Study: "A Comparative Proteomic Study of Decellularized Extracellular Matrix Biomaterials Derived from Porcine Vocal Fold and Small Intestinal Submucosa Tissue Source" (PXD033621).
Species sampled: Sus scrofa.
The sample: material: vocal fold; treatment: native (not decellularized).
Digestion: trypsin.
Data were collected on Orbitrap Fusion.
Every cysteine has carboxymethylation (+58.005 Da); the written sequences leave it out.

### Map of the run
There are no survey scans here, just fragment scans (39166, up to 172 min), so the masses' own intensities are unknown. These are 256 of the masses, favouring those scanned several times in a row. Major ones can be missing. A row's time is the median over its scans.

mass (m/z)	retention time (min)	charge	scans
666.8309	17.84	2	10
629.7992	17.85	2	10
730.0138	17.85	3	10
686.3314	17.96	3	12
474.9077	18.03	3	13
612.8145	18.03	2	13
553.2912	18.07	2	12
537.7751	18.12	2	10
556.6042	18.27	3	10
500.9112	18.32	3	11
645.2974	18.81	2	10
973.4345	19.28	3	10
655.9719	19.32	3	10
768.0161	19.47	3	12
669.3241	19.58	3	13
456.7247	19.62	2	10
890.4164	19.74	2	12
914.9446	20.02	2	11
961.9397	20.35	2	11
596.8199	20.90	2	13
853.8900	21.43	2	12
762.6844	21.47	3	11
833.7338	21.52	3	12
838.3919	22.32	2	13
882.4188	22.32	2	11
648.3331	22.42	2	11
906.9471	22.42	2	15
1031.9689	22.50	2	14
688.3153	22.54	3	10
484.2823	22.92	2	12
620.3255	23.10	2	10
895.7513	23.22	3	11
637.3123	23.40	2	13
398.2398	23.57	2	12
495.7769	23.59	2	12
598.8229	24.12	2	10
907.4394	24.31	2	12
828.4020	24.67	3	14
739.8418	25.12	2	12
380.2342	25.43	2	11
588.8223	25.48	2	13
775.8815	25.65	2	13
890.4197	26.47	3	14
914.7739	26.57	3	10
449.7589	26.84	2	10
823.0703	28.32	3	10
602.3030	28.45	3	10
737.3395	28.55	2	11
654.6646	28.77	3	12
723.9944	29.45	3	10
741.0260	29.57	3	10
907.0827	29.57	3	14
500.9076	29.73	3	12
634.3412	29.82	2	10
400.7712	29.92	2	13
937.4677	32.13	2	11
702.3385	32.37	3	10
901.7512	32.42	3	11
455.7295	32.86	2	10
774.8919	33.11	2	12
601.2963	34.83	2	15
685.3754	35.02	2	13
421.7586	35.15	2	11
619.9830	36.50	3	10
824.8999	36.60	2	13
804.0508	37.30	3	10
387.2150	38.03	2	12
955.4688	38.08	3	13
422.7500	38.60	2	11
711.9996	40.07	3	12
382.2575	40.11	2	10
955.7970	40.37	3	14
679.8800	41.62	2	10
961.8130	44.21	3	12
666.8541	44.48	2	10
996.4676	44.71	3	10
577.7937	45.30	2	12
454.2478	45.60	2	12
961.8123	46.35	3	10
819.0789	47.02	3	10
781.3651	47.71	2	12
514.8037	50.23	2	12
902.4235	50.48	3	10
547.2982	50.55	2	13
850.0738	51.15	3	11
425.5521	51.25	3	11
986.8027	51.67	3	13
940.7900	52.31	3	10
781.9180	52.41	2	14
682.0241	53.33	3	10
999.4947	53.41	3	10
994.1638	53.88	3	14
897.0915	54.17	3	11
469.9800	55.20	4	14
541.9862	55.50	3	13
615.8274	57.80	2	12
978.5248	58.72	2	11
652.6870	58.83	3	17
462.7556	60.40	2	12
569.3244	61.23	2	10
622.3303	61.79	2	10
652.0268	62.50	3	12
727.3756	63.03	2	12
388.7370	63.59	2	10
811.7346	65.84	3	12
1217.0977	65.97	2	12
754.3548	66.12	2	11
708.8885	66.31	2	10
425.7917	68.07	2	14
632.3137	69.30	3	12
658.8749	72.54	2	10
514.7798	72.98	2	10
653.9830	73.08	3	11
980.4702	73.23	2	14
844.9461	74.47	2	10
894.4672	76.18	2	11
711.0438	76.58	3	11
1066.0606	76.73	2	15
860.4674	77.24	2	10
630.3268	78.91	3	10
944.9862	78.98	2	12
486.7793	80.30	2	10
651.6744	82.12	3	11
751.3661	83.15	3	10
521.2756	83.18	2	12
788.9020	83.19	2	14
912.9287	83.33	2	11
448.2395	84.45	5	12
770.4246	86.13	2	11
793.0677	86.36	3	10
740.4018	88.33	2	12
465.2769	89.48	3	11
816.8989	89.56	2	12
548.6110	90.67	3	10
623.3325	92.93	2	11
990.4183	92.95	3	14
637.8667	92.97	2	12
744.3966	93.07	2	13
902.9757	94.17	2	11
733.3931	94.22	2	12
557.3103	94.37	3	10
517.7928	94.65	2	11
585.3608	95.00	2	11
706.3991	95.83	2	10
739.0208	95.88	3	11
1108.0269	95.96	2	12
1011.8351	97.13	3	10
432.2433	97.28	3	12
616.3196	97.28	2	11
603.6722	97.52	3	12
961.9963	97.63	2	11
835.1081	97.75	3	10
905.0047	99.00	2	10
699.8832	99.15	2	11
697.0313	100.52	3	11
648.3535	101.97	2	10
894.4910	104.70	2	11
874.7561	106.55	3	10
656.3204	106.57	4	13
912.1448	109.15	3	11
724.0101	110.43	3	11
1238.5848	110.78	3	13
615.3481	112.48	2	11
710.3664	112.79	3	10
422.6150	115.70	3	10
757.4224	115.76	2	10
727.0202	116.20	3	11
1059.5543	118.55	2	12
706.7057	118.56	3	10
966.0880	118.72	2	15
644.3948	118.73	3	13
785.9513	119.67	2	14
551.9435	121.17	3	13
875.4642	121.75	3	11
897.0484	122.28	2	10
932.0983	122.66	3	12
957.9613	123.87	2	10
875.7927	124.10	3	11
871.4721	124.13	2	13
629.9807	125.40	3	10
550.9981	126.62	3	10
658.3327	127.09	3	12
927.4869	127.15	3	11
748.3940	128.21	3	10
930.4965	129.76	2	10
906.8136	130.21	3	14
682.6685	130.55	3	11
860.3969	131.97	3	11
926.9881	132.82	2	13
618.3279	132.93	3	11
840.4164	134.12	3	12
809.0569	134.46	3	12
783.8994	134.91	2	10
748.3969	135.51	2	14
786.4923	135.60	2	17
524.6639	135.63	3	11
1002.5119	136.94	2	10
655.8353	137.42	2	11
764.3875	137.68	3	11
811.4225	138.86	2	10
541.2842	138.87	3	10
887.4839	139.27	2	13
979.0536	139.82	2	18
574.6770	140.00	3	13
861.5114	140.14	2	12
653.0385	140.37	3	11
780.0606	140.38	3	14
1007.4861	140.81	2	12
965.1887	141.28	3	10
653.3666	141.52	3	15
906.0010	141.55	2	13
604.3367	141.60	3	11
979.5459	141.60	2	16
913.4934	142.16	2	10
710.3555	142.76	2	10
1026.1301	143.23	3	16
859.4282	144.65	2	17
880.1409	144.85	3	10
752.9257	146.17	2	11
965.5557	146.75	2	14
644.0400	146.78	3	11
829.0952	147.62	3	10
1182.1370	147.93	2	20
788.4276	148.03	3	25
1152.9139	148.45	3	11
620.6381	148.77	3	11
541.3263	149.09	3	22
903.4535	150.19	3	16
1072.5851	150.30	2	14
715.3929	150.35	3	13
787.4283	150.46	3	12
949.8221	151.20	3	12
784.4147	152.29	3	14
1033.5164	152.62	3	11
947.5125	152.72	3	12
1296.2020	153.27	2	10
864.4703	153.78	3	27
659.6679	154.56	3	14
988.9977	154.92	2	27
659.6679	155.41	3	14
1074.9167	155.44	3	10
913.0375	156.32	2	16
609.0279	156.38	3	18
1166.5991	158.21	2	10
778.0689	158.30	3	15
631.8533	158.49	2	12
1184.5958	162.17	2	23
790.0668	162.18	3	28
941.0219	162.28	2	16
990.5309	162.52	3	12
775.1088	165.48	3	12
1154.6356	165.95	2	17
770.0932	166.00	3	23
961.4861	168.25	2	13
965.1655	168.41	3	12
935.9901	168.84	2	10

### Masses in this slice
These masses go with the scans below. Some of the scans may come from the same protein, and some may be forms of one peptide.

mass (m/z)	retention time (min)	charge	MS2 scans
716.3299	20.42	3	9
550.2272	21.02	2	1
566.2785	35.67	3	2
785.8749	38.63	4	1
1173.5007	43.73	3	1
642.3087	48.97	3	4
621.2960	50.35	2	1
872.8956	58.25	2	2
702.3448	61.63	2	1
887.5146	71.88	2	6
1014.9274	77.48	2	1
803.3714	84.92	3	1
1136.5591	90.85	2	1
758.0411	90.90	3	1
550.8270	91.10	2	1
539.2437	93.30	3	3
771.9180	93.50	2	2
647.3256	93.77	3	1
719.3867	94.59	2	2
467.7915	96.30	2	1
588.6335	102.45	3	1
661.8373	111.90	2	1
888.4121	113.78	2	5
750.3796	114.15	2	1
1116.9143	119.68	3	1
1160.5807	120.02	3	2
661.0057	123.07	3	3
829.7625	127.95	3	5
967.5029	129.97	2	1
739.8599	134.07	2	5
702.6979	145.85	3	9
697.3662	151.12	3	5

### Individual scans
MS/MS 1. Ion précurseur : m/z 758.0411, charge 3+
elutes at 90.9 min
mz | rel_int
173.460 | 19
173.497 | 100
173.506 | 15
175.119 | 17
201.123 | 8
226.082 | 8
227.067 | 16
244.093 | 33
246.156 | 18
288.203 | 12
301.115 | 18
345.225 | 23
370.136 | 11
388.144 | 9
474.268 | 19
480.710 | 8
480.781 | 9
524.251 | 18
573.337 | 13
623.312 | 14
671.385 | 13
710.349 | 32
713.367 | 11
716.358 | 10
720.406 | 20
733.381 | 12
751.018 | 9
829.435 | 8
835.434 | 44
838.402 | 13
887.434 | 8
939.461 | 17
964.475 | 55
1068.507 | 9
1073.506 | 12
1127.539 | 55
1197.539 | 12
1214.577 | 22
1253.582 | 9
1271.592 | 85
Matches:
#1 ATLGYNILTQEETQSVYDAR, 0.99
From: Complement C8 alpha chain (C8A, A0A8D1NI53)
Interpreted peaks: y(1) 175.119, y(2) 246.156, y(4) 524.251, y(5) 623.312, y(6) 710.349, b(7)-NH3 716.358, b(7) 733.381, b(8)-NH3 829.435, y(7) 838.402, y(8) 939.461, y(9) 1068.507, y(10) 1197.539
Probable second peptide in the scan: DQGSYEDFVEGLR (2+, m/z 757.84): b(2) 244.093, y(2) 288.203, b(3) 301.115, y(3) 345.225, b(4) 388.144, y(4) 474.268, y(5) 573.337, y(6) 720.406, y(7) 835.434, y(8) 964.475, y(9) 1127.539, y(10) 1214.577, y(11) 1271.592

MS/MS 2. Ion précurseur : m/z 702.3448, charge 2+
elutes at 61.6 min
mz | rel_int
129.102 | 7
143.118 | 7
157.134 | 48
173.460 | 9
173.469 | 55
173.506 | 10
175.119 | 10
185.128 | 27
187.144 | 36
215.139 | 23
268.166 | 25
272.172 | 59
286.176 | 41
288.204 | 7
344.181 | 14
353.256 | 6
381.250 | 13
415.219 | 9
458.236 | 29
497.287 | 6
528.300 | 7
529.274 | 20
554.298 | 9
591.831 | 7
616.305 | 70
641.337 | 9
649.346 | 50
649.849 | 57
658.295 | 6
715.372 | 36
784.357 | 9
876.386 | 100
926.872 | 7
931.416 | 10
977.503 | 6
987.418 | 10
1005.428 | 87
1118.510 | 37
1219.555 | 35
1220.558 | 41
Matches:
#1 AITLECVSAGEPR, 0.99
From: Basement membrane-specific heparan sulfate proteoglycan core protein (A0A481BCW8)
Interpreted peaks: a(2) 157.134, y(1) 175.119, b(2) 185.128, int(IT-CO) 187.144, int(IT) 215.139, b(3)-H2O 268.166, y(2) 272.172, b(3) 286.176, int(TLE) 344.181, b(4)-H2O 381.250, y(4) 458.236, b(5) 528.300, y(5) 529.274, y(6) 616.305, y(7) 715.372, y(8) 876.386, y(9)-H2O 987.418, y(9) 1005.428, y(10) 1118.510, y(11) 1219.555, y(11) M+1 1220.558

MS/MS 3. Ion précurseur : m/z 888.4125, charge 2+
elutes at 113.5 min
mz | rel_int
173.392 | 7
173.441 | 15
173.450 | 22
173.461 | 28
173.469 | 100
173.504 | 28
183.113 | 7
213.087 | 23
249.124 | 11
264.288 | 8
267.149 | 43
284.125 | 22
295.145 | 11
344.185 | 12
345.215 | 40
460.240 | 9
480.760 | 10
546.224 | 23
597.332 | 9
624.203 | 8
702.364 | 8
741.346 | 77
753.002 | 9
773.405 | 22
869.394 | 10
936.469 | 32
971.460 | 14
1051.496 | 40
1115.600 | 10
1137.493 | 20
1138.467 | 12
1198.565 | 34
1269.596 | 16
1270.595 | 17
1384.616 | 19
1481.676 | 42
Matches:
#1 FFPDAFDYAELDPTK, 0.99
From: Calponin-homology (CH) domain-containing protein (A0A8D0MQ24)
Interpreted peaks: int(PD) 213.087, a(2) 267.149, int(PDA) 284.125, b(2) 295.145, y(3) 345.215, y(4) 460.240, int(PDAFD) 546.224, y(6) 702.364, y(13)^2 741.346, y(7) 773.405, y(8) 936.469, y(9) 1051.496, y(10) 1198.565, y(11) 1269.596, y(11) M+1 1270.595, y(13) 1481.676

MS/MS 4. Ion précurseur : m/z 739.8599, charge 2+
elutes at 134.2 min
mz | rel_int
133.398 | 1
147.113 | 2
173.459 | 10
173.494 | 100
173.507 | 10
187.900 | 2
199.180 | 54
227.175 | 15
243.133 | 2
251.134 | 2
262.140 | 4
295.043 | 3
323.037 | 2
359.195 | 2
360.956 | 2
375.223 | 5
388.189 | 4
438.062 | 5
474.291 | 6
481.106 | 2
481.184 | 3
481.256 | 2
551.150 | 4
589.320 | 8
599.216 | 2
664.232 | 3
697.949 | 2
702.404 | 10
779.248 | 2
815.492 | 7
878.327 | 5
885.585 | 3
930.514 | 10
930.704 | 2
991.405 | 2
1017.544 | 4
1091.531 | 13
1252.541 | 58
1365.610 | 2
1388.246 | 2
Matches:
#1 LICCDILDVLDK, 0.99
From: 14-3-3 protein epsilon (CRK, A0A8D0U348)
Interpreted peaks: y(1) 147.113, a(2) 199.180, b(2) 227.175, y(2) 262.140, int(CC-CO) 295.043, int(CC) 323.037, y(3) 375.223, b(3) 388.189, int(CCD) 438.062, y(4) 474.291, int(ICCD) 551.150, y(5) 589.320, b(5) 664.232, y(6) 702.404, y(7) 815.492, y(8) 930.514, y(9) 1091.531, y(10) 1252.541

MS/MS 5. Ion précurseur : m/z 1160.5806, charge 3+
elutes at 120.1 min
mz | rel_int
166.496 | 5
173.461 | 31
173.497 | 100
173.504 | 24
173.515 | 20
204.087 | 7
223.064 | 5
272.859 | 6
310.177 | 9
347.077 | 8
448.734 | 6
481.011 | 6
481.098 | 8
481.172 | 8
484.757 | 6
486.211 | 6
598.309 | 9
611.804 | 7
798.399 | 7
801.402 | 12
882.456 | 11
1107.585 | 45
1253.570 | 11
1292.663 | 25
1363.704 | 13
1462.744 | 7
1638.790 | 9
Matches:
#1 IESSSPTVVEGQTLDLTCVVAGQPQATITWYK, 0.60
From: Basement membrane-specific heparan sulfate proteoglycan core protein (A0A481BCW8), if the peptide is right
Interpreted peaks: y(2) 310.177, b(8) 801.402, y(9) 1107.585, y(11) 1292.663, y(12) 1363.704

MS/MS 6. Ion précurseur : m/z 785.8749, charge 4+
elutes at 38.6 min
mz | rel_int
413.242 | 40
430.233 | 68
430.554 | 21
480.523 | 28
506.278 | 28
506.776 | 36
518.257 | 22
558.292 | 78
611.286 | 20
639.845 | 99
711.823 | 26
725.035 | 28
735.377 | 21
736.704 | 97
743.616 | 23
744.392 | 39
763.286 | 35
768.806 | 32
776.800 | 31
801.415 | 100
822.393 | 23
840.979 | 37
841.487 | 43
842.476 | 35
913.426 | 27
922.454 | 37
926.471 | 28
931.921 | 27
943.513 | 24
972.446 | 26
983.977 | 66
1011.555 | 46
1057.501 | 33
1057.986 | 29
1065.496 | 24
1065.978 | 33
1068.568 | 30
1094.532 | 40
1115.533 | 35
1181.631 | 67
Matches: no peptide assigned

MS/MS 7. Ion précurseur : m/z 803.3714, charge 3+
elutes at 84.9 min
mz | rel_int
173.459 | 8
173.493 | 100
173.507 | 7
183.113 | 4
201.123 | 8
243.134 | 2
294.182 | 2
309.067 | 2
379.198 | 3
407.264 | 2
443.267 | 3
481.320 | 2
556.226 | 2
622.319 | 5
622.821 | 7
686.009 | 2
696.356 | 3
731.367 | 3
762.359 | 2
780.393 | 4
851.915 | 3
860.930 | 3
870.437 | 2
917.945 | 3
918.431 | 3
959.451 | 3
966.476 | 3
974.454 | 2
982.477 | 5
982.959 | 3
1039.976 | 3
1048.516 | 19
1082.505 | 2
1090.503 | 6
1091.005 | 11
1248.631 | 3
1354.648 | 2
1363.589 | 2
Matches:
#1 EVTDEDLNNHFNSLGSNDLKF, 0.90
From: 3-hydroxyisobutyryl-CoA hydrolase (A0A8D0SKT2)
Interpreted peaks: a(2) 201.123, y(2) 294.182, y(3) 407.264, b(5)-H2O 556.226, y(7) 780.393, y(15)-NH3^2 851.915, y(16)^2 917.945, y(17)^2 982.477, y(18)^2 1039.976, y(19)^2 1090.503, y(19)^2 M+1 1091.005

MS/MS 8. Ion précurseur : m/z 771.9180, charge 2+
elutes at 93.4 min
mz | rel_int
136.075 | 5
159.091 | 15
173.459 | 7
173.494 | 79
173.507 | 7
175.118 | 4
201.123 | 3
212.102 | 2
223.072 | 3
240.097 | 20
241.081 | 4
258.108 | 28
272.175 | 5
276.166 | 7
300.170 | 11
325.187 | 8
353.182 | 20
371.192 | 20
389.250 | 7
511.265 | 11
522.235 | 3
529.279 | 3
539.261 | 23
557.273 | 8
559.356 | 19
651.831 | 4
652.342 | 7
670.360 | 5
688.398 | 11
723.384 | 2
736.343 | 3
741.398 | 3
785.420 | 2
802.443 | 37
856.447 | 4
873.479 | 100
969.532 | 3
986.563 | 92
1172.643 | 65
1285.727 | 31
Matches:
#1 EQLWLANEGLITR, 0.99
From: Ras GTPase-activating-like protein IQGAP1 (ZNF774, A0A8D1QUC7)
Interpreted peaks: imm(W) 159.091, y(1) 175.118, b(2)-H2O 240.097, b(2)-NH3 241.081, b(2) 258.108, int(LW-CO) 272.175, y(2) 276.166, int(LW) 300.170, b(3)-H2O 353.182, b(3) 371.192, y(3) 389.250, a(4) 529.279, b(4)-H2O 539.261, b(4) 557.273, y(5) 559.356, b(5)-H2O 652.342, b(5) 670.360, y(6) 688.398, b(6)-H2O 723.384, b(6) 741.398, y(7)-NH3 785.420, y(7) 802.443, y(8)-NH3 856.447, y(8) 873.479, y(9)-NH3 969.532, y(9) 986.563, y(10) 1172.643, y(11) 1285.727

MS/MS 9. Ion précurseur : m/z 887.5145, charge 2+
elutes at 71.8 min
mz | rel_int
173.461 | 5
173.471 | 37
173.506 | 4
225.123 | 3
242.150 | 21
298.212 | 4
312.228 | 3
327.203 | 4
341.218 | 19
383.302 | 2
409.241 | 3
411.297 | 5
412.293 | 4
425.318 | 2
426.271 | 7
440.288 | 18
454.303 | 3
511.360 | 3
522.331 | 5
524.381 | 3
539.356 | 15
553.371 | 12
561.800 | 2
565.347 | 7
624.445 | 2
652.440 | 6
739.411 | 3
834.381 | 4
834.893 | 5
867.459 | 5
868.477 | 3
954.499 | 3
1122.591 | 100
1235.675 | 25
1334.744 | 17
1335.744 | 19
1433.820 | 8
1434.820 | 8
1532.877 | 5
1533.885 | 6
Matches:
#1 IQVVVLPASGASSPPPVR, 0.99
From: Basement membrane-specific heparan sulfate proteoglycan core protein (A0A481BCW8)
Interpreted peaks: b(2)-NH3 225.123, b(2) 242.150, int(VVV) 298.212, int(VVL) 312.228, int(QVV) 327.203, b(3) 341.218, int(VVVL) 411.297, a(4) 412.293, int(QVVV) 426.271, b(4) 440.288, a(5) 511.360, b(5)-NH3 522.331, b(5) 539.356, y(12)^2 561.800, y(5) 565.347, a(6) 624.445, b(6) 652.440, y(7) 739.411, y(10) 954.499, y(12) 1122.591, y(13) 1235.675, y(14) 1334.744, y(14) M+1 1335.744, y(15) 1433.820, y(15) M+1 1434.820, y(16) 1532.877, y(16) M+1 1533.885

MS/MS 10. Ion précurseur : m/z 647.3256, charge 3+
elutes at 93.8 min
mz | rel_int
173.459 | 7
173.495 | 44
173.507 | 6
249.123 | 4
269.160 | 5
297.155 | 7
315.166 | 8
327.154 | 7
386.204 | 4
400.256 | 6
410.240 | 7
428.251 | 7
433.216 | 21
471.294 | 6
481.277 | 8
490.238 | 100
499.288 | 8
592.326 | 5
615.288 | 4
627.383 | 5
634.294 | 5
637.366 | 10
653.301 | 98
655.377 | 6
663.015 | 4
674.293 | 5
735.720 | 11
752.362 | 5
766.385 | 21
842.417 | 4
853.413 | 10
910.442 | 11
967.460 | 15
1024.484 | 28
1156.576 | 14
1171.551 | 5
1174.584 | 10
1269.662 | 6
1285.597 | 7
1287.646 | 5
Matches:
#1 GGSLLAGVGGFGGGSLYGGGGSR, 0.99
From: Keratin 15 (KRT15, A0A8D1U7B0) (or a close relative)
Interpreted peaks: b(4)-H2O 297.155, b(4) 315.166, y(7)^2 327.154, a(5) 400.256, b(5)-H2O 410.240, b(5) 428.251, y(5) 433.216, a(6) 471.294, b(6)-H2O 481.277, y(6) 490.238, b(6) 499.288, a(8) 627.383, y(15)-H2O^2 634.294, b(8)-H2O 637.366, y(7) 653.301, b(8) 655.377, y(8) 766.385, y(9) 853.413, y(10) 910.442, y(11) 967.460, y(12) 1024.484, b(15)-H2O 1156.576, y(13) 1171.551, b(15) 1174.584, b(16)-H2O 1269.662, y(15) 1285.597

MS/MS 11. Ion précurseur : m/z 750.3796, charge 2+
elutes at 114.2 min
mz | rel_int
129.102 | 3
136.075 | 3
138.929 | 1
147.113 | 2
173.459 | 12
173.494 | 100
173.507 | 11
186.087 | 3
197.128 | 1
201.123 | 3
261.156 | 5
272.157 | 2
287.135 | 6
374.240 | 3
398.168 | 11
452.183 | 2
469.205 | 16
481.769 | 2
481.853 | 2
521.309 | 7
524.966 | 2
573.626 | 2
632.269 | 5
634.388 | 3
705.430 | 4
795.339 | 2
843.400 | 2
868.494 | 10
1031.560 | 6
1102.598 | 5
Matches:
#1 [Gln->pyro-Glu]-QTGQAYYAIFLNK, 0.99
From: Laminin subunit alpha-2 (A0A8D1EP26)
Interpreted peaks: y(1)-H2O 129.102, imm(Y) 136.075, y(1) 147.113, y(2) 261.156, int(TGQ) 287.135, y(3) 374.240, b(4) 398.168, b(5)-NH3 452.183, b(5) 469.205, y(4) 521.309, b(6) 632.269, y(5) 634.388, y(6) 705.430, b(7) 795.339, y(7) 868.494, y(8) 1031.560, y(9) 1102.598

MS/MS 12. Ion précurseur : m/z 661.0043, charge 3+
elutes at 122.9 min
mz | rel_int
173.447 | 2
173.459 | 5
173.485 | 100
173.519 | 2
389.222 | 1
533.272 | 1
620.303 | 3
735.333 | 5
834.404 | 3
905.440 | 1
Matches:
#1 FALGIFAINEAVDSGDVSR, 0.90
From: Ras GTPase-activating-like protein IQGAP1 (ZNF774, A0A8D1QUC7)
Interpreted peaks: b(4) 389.222, y(5) 533.272, y(6) 620.303, y(7) 735.333, y(8) 834.404, y(9) 905.440

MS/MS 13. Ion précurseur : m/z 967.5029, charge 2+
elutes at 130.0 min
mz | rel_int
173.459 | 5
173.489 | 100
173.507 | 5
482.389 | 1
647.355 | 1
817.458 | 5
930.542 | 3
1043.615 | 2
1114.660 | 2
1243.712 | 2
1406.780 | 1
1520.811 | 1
Matches:
#1 DGLQNYEALLGLTNLSGR, 0.90
From: Unc-45 myosin chaperone B (A0A8D1GAF6)
Interpreted peaks: y(6) 647.355, y(8) 817.458, y(9) 930.542, y(10) 1043.615, y(11) 1114.660, y(12) 1243.712, y(13) 1406.780, y(14) 1520.811

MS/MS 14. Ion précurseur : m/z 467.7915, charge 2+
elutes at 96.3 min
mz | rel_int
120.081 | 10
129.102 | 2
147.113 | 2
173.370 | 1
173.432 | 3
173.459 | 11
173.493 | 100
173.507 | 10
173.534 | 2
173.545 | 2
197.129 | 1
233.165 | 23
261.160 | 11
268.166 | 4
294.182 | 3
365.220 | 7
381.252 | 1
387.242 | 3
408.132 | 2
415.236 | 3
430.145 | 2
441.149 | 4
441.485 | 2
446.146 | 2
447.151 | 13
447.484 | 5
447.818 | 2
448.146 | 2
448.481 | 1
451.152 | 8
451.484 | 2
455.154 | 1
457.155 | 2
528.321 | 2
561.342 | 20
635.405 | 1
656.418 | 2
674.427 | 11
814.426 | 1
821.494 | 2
Matches:
#1 LFLPVAFK, 0.99
From: NAD(P)(+)--arginine ADP-ribosyltransferase (ART3, A0A8D2CIQ6)
Interpreted peaks: imm(F) 120.081, y(1)-H2O 129.102, y(1) 147.113, a(2) 233.165, b(2) 261.160, int(PVA) 268.166, y(2) 294.182, y(3) 365.220, int(LPVA) 381.252, int(PVAF) 415.236, y(5) 561.342, y(6) 674.427, y(7) 821.494

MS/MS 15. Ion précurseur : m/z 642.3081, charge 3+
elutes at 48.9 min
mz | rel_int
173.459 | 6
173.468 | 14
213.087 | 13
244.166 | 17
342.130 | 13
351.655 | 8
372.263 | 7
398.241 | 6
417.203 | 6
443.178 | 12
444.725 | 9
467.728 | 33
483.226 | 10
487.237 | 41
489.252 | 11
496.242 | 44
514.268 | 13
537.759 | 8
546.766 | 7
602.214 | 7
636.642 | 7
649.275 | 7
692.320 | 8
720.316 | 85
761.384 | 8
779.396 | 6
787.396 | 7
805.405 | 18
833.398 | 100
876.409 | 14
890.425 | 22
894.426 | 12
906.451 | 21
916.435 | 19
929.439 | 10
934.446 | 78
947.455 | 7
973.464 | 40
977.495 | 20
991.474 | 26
Matches:
#1 GFLSSSSLHGHM[Oxidation]QVHER, 0.65
From: Zinc finger protein 521 (A0A8D1JJM7), if the peptide is right
Interpreted peaks: y(7)-H2O^2 467.728, b(10)^2 487.237, b(11)-H2O^2 546.766, precursor-NH3^3 636.642, b(8)-H2O 761.384, b(8) 779.396, b(9) 916.435, y(16)^2 934.446, b(10) 973.464

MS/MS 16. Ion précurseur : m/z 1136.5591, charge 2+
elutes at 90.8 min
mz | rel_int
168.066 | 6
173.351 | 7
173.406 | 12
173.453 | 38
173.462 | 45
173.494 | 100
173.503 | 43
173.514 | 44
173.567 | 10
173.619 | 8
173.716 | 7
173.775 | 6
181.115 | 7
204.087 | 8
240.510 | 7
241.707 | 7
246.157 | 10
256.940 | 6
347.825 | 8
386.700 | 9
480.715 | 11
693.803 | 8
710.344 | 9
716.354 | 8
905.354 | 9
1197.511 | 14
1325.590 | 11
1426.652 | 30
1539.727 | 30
Matches:
#1 ATLGYNILTQEETQSVYDAR, 0.90
From: Complement C8 alpha chain (C8A, A0A8D1NI53)
Interpreted peaks: y(2) 246.157, y(6) 710.344, b(7)-NH3 716.354, y(11) 1325.590, y(12) 1426.652, y(13) 1539.727

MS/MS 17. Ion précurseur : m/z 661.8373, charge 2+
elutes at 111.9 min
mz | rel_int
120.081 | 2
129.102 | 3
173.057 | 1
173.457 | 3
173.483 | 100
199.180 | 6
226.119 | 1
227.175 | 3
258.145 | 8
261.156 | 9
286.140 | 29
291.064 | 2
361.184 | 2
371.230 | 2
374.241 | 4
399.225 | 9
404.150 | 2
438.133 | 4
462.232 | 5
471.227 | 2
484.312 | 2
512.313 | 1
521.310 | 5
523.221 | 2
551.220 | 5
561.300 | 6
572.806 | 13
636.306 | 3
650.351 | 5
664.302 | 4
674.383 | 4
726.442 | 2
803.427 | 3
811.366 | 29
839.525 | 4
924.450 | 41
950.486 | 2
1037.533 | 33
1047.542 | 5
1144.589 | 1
Matches:
#1 DGIILCEFINK, 0.99
From: Calponin-1 (CNN1, Q08092)
Interpreted peaks: imm(F) 120.081, y(1)-H2O 129.102, b(2) 173.057, int(II-CO) 199.180, int(II) 227.175, a(3) 258.145, y(2) 261.156, b(3) 286.140, int(CE) 291.064, y(3) 374.241, b(4) 399.225, int(LCE) 404.150, int(CEF) 438.133, b(5) 512.313, y(4) 521.310, int(LCEF) 551.220, y(5) 650.351, y(6) 811.366, y(7) 924.450, y(8) 1037.533
Probable second peptide in the scan: LKELIELPPFEIVTGER (3+, m/z 661.71): y(3) 361.184, b(3) 371.230, y(4) 462.232, b(4) 484.312, y(5) 561.300, y(6) 674.383, b(6) 726.442, y(7) 803.427, b(7) 839.525, y(9) 1047.542

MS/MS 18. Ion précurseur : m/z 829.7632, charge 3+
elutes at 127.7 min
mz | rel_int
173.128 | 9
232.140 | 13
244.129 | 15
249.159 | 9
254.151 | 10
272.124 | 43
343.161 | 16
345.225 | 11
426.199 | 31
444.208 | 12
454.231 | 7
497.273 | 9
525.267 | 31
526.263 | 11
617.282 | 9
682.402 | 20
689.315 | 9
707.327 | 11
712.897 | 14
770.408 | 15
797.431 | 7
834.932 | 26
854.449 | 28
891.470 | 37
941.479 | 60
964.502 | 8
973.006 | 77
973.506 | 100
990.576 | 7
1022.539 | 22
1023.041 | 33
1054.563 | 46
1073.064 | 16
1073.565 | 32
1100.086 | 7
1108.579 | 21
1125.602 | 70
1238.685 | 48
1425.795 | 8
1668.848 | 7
Matches:
#1 DGVATVYIEDSVIALSGDHSIIGR, 0.99
From: Superoxide dismutase [Cu-Zn] (SOD1, P04178)
Interpreted peaks: y(2) 232.140, a(3) 244.129, b(3) 272.124, b(4) 343.161, y(3) 345.225, b(5)-H2O 426.199, b(5) 444.208, b(6)-H2O 525.267, y(6) 682.402, y(14)^2 712.897, y(15)^2 770.408, y(7) 797.431, y(16)^2 834.932, y(8) 854.449, y(17)^2 891.470, y(9) 941.479, y(18)^2 973.006, y(18)^2 M+1 973.506, y(19)^2 1022.539, y(19)^2 M+1 1023.041, y(10) 1054.563, y(20)^2 1073.064, y(20)^2 M+1 1073.565, y(21)^2 1108.579, y(11) 1125.602, y(12) 1238.685, y(16) 1668.848

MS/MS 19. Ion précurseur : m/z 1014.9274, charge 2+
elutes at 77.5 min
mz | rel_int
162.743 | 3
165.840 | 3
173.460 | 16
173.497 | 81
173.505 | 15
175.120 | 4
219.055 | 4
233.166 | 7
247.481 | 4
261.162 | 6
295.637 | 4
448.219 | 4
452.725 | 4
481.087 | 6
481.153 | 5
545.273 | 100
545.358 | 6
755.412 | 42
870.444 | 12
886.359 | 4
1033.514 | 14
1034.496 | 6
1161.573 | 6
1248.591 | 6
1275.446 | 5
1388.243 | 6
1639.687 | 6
Matches:
#1 IFEDDCSQYDPIPGSER, 0.99
From: Complement C8 alpha chain (C8A, A0A8D1NI53)
Interpreted peaks: y(1) 175.120, a(2) 233.166, b(2) 261.162, y(4) 448.219, y(5) 545.273, y(7) 755.412, y(8) 870.444, y(9) 1033.514, y(10) 1161.573, y(11) 1248.591, y(14) 1639.687

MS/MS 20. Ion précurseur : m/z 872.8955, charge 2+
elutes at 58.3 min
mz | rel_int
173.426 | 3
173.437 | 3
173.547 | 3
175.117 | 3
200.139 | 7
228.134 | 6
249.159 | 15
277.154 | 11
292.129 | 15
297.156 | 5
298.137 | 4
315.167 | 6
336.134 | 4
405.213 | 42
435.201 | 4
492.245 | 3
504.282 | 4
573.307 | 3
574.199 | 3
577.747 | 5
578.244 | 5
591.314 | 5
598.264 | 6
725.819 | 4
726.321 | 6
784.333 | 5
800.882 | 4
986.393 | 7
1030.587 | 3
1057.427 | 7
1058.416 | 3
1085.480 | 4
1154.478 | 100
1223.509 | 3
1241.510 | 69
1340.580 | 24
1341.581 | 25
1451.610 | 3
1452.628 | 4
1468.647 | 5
Matches:
#1 LYQVSPADSGEYVCR, 0.99
From: Basement membrane-specific heparan sulfate proteoglycan core protein (A0A481BCW8)
Interpreted peaks: y(1) 175.117, int(QV-CO) 200.139, int(QV) 228.134, a(2) 249.159, b(2) 277.154, int(YQ) 292.129, int(QVS-H2O) 297.156, int(QVS) 315.167, y(2) 336.134, b(3) 405.213, y(3) 435.201, b(4) 504.282, b(5)-H2O 573.307, y(10)^2 577.747, y(10)^2 M+1 578.244, b(5) 591.314, y(4) 598.264, y(13)-H2O^2 725.819, y(13)-H2O^2 M+1 726.321, y(6) 784.333, y(8) 986.393, y(9) 1057.427, y(10) 1154.478, y(11)-H2O 1223.509, y(11) 1241.510, y(12) 1340.580, y(12) M+1 1341.581, y(13)-NH3 1451.610, y(13) 1468.647

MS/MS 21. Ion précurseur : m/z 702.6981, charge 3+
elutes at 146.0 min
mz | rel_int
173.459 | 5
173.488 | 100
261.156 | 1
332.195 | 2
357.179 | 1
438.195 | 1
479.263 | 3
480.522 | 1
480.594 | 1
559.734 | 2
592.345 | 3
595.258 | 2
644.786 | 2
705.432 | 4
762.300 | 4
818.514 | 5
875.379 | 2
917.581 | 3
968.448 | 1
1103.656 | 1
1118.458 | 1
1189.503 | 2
Matches:
#1 M[Oxidation]LQEDELQDAVLLLFANK, 0.99
From: a variant or close relative of ARF GTPase 3 (A0A8D1CVJ7)
Interpreted peaks: y(2) 261.156, y(3) 332.195, int(LQD) 357.179, y(4) 479.263, y(5) 592.345, y(6) 705.432, b(6) 762.300, y(7) 818.514, b(7) 875.379, y(8) 917.581, y(10) 1103.656, b(9) 1118.458, b(10) 1189.503

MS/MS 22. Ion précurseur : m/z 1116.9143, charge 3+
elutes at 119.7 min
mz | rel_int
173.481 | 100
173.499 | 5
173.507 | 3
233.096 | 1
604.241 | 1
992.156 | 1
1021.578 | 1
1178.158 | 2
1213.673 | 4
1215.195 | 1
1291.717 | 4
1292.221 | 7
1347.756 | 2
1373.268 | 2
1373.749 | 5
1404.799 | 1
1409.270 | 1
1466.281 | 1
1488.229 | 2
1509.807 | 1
Matches:
#1 CVASNAYGVAQSVVTLSVHGPPTVSVLPEGPVR, 0.60
From: Basement membrane-specific heparan sulfate proteoglycan core protein (A0A481BCW8), if the peptide is right
Interpreted peaks: a(2) 233.096, b(6) 604.241, y(23)^2 1178.158, y(24)^2 1213.673, y(26)^2 1291.717, y(26)^2 M+1 1292.221, y(13) 1347.756, y(27)^2 1373.268, y(14) 1404.799

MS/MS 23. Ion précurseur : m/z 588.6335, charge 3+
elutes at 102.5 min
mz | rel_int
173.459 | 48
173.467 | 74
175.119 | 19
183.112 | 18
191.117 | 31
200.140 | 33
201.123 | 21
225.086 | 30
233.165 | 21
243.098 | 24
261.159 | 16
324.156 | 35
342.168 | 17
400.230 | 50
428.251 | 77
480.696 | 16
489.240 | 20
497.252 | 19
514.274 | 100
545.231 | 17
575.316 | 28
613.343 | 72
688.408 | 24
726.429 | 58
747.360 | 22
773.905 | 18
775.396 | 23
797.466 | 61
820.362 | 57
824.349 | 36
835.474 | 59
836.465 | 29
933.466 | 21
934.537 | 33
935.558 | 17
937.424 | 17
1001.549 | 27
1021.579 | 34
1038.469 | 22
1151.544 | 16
Matches:
#1 FAPGDFQGFALVNPQR, 0.99
From: Basement membrane-specific heparan sulfate proteoglycan core protein (A0A481BCW8)
Interpreted peaks: y(1) 175.119, a(2) 191.117, y(3) 400.230, y(4)-NH3 497.252, y(4) 514.274, y(5) 613.343, y(6) 726.429, y(7) 797.466, b(8) 820.362, y(9) 1001.549, b(10) 1038.469, b(11) 1151.544

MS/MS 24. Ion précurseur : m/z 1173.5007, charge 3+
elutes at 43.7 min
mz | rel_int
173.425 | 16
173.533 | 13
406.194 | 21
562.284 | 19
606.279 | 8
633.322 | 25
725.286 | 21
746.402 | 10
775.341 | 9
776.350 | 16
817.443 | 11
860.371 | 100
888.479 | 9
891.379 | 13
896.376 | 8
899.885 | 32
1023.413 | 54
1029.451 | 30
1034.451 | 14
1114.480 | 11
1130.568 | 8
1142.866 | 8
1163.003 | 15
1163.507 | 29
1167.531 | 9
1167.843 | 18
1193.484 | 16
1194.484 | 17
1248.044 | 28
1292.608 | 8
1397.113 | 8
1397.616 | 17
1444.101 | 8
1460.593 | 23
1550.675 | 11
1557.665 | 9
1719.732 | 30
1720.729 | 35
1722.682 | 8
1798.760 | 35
Matches: not identified

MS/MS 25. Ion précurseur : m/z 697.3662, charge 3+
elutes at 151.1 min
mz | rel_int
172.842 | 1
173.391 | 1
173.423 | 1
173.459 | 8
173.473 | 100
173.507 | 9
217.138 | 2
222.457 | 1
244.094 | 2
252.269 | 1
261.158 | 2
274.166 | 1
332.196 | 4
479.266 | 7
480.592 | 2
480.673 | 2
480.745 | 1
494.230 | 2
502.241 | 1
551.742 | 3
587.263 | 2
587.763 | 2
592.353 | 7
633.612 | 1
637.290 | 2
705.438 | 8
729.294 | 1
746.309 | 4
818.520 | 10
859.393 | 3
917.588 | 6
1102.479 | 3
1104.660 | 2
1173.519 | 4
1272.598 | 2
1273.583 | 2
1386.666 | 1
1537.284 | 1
Relative to scan 21, the neutral mass is about 16.00 Da lighter. The peaks in common include scan 21's y(2), y(3), y(4), y(5), y(6), y(7) and y(8). Moved by the same mass: that scan's b(6) to 746.309, b(7) to 859.393, b(9) to 1102.479, b(10) to 1173.519.
Matches:
#1 MLQEDELQDAVLLLFANK, 0.99
From: a variant or close relative of ARF GTPase 3 (A0A8D1CVJ7)
Interpreted peaks: a(2) 217.138, y(2) 261.158, y(3) 332.196, y(4) 479.266, b(4) 502.241, y(5) 592.353, y(6) 705.438, b(6) 746.309, y(7) 818.520, b(7) 859.393, y(8) 917.588, b(9) 1102.479, b(10) 1173.519, b(11) 1272.598

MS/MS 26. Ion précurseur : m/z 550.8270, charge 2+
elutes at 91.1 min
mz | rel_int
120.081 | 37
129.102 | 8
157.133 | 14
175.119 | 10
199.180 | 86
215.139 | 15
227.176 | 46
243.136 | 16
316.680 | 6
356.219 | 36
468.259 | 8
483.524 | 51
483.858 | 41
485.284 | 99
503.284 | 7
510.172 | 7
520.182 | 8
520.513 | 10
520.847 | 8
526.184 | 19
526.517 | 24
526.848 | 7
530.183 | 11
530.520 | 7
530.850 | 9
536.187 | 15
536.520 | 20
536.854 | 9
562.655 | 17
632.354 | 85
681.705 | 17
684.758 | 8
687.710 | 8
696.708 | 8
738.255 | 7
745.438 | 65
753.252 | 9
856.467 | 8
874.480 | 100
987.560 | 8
Matches:
#1 LLELFPVNR, 0.99
From: eIF5-mimic protein 1 (BZW2, A0A8D0PSE5)
Interpreted peaks: imm(F) 120.081, y(1) 175.119, a(2) 199.180, int(LE-CO) 215.139, b(2) 227.176, int(LE) 243.136, y(5)^2 316.680, b(3) 356.219, y(4)-NH3 468.259, y(4) 485.284, y(5) 632.354, y(6) 745.438, y(7)-H2O 856.467, y(7) 874.480, y(8) 987.560

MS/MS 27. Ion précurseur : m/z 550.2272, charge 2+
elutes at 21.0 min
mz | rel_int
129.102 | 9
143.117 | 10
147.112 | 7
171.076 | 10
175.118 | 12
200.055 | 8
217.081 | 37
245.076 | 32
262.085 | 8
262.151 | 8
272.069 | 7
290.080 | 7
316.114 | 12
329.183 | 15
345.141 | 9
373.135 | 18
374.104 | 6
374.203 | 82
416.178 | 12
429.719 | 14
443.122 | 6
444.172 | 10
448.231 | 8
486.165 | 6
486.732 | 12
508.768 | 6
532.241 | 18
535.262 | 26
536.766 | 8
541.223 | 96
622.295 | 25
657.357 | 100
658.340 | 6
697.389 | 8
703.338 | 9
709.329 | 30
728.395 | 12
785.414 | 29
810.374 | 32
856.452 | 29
Matches:
#1 QCTSSSWSR, 0.99
From: Basement membrane-specific heparan sulfate proteoglycan core protein (A0A481BCW8)
Interpreted peaks: y(1) 175.118, a(2) 262.085, y(2) 262.151, b(2)-H2O 272.069, b(2) 290.080, b(3)-NH3 374.104, y(3) 448.231, y(4) 535.262, precursor-H2O^2 541.223, y(5) 622.295, y(6) 709.329, y(7) 810.374

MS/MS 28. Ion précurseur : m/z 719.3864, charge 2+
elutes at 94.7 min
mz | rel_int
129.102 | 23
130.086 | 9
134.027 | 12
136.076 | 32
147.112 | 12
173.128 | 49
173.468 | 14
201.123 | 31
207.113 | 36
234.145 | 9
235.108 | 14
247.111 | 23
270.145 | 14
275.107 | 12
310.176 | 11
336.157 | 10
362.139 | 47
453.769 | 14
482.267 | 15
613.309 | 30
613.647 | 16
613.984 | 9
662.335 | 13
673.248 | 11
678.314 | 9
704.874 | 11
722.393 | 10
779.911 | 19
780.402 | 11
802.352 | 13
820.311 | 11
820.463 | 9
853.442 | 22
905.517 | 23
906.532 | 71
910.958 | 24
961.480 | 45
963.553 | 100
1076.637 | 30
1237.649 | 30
Matches:
#1 SLCLGPTLIYTAK, 0.99
From: Succinate dehydrogenase cytochrome b560 subunit, mitochondrial (SDHC, D0VWV4)
Interpreted peaks: y(1)-H2O 129.102, y(1)-NH3 130.086, imm(Y) 136.076, y(1) 147.112, a(2) 173.128, b(2) 201.123, int(LC-CO) 247.111, int(LC) 275.107, int(YTA) 336.157, b(3) 362.139, y(8)^2 453.769, y(8) 906.532, y(9) 963.553, y(10) 1076.637, y(11) 1237.649

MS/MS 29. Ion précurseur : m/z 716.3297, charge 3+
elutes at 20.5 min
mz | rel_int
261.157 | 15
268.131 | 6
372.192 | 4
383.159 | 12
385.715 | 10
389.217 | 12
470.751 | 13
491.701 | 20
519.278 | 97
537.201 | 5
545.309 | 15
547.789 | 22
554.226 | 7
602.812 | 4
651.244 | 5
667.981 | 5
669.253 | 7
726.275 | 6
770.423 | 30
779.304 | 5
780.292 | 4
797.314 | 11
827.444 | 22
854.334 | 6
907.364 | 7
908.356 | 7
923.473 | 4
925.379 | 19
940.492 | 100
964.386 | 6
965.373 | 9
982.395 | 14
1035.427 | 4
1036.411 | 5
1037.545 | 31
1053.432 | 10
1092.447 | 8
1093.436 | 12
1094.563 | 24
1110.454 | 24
Matches: unknown

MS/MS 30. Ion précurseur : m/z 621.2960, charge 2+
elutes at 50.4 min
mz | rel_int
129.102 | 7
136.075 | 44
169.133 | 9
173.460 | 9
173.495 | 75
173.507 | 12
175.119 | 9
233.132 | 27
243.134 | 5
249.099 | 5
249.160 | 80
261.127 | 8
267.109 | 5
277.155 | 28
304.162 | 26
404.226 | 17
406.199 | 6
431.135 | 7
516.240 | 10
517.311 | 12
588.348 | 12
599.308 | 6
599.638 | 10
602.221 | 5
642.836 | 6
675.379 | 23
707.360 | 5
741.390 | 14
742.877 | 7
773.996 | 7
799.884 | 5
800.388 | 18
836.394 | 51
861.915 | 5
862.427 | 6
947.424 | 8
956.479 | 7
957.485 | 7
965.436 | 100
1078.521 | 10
Matches:
#1 YLECSALTQR, 0.99
From: small monomeric GTPase (RAC2, A0A8D0UL09)
Interpreted peaks: imm(Y) 136.075, y(1) 175.119, int(LE) 243.134, a(2) 249.160, b(2) 277.155, y(3) 404.226, b(3) 406.199, y(4) 517.311, y(5) 588.348, y(6) 675.379, y(7) 836.394, y(8)-H2O 947.424, y(8) 965.436, y(9) 1078.521

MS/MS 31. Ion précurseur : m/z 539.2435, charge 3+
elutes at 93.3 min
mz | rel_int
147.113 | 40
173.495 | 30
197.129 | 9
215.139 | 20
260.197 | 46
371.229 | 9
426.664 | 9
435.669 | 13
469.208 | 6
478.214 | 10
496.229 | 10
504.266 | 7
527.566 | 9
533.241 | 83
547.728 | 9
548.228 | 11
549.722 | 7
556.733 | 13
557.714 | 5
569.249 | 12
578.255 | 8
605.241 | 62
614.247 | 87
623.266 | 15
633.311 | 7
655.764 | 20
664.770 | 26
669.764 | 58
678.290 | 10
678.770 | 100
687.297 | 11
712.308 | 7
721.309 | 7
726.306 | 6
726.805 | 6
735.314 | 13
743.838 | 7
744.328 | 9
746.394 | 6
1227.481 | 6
Matches:
#1 ELQAFENIEDEIK plus a calcium ion in place of two protons (+37.947 Da), site not determined, 0.90
From: Calsequestrin (CASQ1, A0A8D0QQ55)
Interpreted peaks: y(1) 147.113, a(2) 215.139, y(2) 260.197, y(3)-H2O 371.229, y(12)^3 496.229, y(4) 504.266, precursor-H2O^3 533.241, y(10)^2 623.266, y(5) 633.311, y(11)-H2O^2 678.290, y(11)^2 687.297, y(12)^2 743.838, y(6) 746.394, b(10) 1227.481

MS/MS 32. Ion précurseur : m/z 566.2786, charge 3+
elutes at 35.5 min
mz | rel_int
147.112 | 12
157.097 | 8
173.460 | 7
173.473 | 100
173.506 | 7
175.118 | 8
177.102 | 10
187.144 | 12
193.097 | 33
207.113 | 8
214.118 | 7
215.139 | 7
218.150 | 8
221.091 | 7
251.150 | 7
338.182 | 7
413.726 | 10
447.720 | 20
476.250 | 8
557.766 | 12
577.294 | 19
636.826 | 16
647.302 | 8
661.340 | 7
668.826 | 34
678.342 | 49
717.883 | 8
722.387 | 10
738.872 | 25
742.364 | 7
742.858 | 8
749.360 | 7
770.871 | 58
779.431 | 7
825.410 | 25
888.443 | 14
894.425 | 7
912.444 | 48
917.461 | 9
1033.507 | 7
Matches:
#1 GVGFGM[Oxidation]VDSEKDAAVAK, 0.90
From: Calsequestrin (CASQ1, A0A8D0QQ55)
Interpreted peaks: y(1) 147.112, b(2) 157.097, b(3) 214.118, y(2) 218.150, y(13)-CH4SO^2 636.826, y(13)^2 668.826, y(15)-CH4SO^2 738.872, y(14)^2 742.364, y(15)^2 770.871, y(10) 1033.507
Probable second peptide in the scan: GYSFTTTAER (2+, m/z 566.77): y(1) 175.118, b(2) 221.091, y(5) 577.294, y(6) 678.342, y(7) 825.410, y(8) 912.444

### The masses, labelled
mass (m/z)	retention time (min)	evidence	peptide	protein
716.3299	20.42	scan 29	unlabelled	-
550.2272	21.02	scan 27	QCTSSSWSR	Basement membrane-specific heparan sulfate proteoglycan core protein (A0A481BCW8)
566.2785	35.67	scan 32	GVGFGM[Oxidation]VDSEKDAAVAK	CASQ1
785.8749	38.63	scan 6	unlabelled	-
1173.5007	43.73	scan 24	unlabelled	-
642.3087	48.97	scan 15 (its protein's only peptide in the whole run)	GFLSSSSLHGHM[Oxidation]QVHER (uncertain)	Zinc finger protein 521 (A0A8D1JJM7), if the peptide is right (rests on one peptide)
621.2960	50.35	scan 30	YLECSALTQR	RAC2
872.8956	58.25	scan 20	LYQVSPADSGEYVCR	Basement membrane-specific heparan sulfate proteoglycan core protein (A0A481BCW8)
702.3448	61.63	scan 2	AITLECVSAGEPR	Basement membrane-specific heparan sulfate proteoglycan core protein (A0A481BCW8)
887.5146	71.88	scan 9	IQVVVLPASGASSPPPVR	Basement membrane-specific heparan sulfate proteoglycan core protein (A0A481BCW8)
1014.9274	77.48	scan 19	IFEDDCSQYDPIPGSER	C8A
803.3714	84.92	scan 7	EVTDEDLNNHFNSLGSNDLKF	3-hydroxyisobutyryl-CoA hydrolase (A0A8D0SKT2)
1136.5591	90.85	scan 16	ATLGYNILTQEETQSVYDAR	C8A
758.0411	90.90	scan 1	ATLGYNILTQEETQSVYDAR	C8A
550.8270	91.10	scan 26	LLELFPVNR	BZW2
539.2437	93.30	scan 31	ELQAFENIEDEIK, carrying a calcium ion in place of two protons (+37.947 Da) at an undetermined site	CASQ1
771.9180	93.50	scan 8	EQLWLANEGLITR	ZNF774
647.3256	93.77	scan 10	GGSLLAGVGGFGGGSLYGGGGSR	KRT15 (or a close relative)
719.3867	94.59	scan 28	SLCLGPTLIYTAK	SDHC
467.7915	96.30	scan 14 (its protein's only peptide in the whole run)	LFLPVAFK	ART3 (rests on one peptide)
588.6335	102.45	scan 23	FAPGDFQGFALVNPQR	Basement membrane-specific heparan sulfate proteoglycan core protein (A0A481BCW8)
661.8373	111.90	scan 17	DGIILCEFINK	CNN1
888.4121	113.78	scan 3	FFPDAFDYAELDPTK	Calponin-homology (CH) domain-containing protein (A0A8D0MQ24)
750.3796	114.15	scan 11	[Gln->pyro-Glu]-QTGQAYYAIFLNK	Laminin subunit alpha-2 (A0A8D1EP26)
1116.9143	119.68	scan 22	CVASNAYGVAQSVVTLSVHGPPTVSVLPEGPVR (uncertain)	Basement membrane-specific heparan sulfate proteoglycan core protein (A0A481BCW8), if the peptide is right
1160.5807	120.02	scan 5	IESSSPTVVEGQTLDLTCVVAGQPQATITWYK (uncertain)	Basement membrane-specific heparan sulfate proteoglycan core protein (A0A481BCW8), if the peptide is right
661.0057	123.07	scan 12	FALGIFAINEAVDSGDVSR	ZNF774
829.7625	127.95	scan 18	DGVATVYIEDSVIALSGDHSIIGR	SOD1
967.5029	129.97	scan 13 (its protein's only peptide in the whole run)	DGLQNYEALLGLTNLSGR	Unc-45 myosin chaperone B (A0A8D1GAF6) (rests on one peptide)
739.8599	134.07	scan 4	LICCDILDVLDK	CRK
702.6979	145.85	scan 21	M[Oxidation]LQEDELQDAVLLLFANK	a variant or close relative of ARF GTPase 3 (A0A8D1CVJ7)
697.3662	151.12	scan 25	MLQEDELQDAVLLLFANK	a variant or close relative of ARF GTPase 3 (A0A8D1CVJ7)

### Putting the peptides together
- Scans 1, 16 and 19: 2 peptides of Complement C8 alpha chain (C8A, A0A8D1NI53). These scans cover residues 138-174 of its 589 residues.
- Scans 2, 9, 20, 23 and 27: 5 peptides of Basement membrane-specific heparan sulfate proteoglycan core protein (A0A481BCW8). These scans cover residues 935-943, 1352-1367, 2042-2059, 2407-2421 and 3142-3154 of its 4403 residues. Scans 5 and 22 may belong here too.
- Scans 8 and 12: 2 peptides of Ras GTPase-activating-like protein IQGAP1 (ZNF774, A0A8D1QUC7). These scans cover residues 675-693 and 791-803 of its 1709 residues.
- Scans 31 and 32: 2 peptides of Calsequestrin (CASQ1, A0A8D0QQ55). These scans cover residues 103-119 and 169-181 of its 463 residues.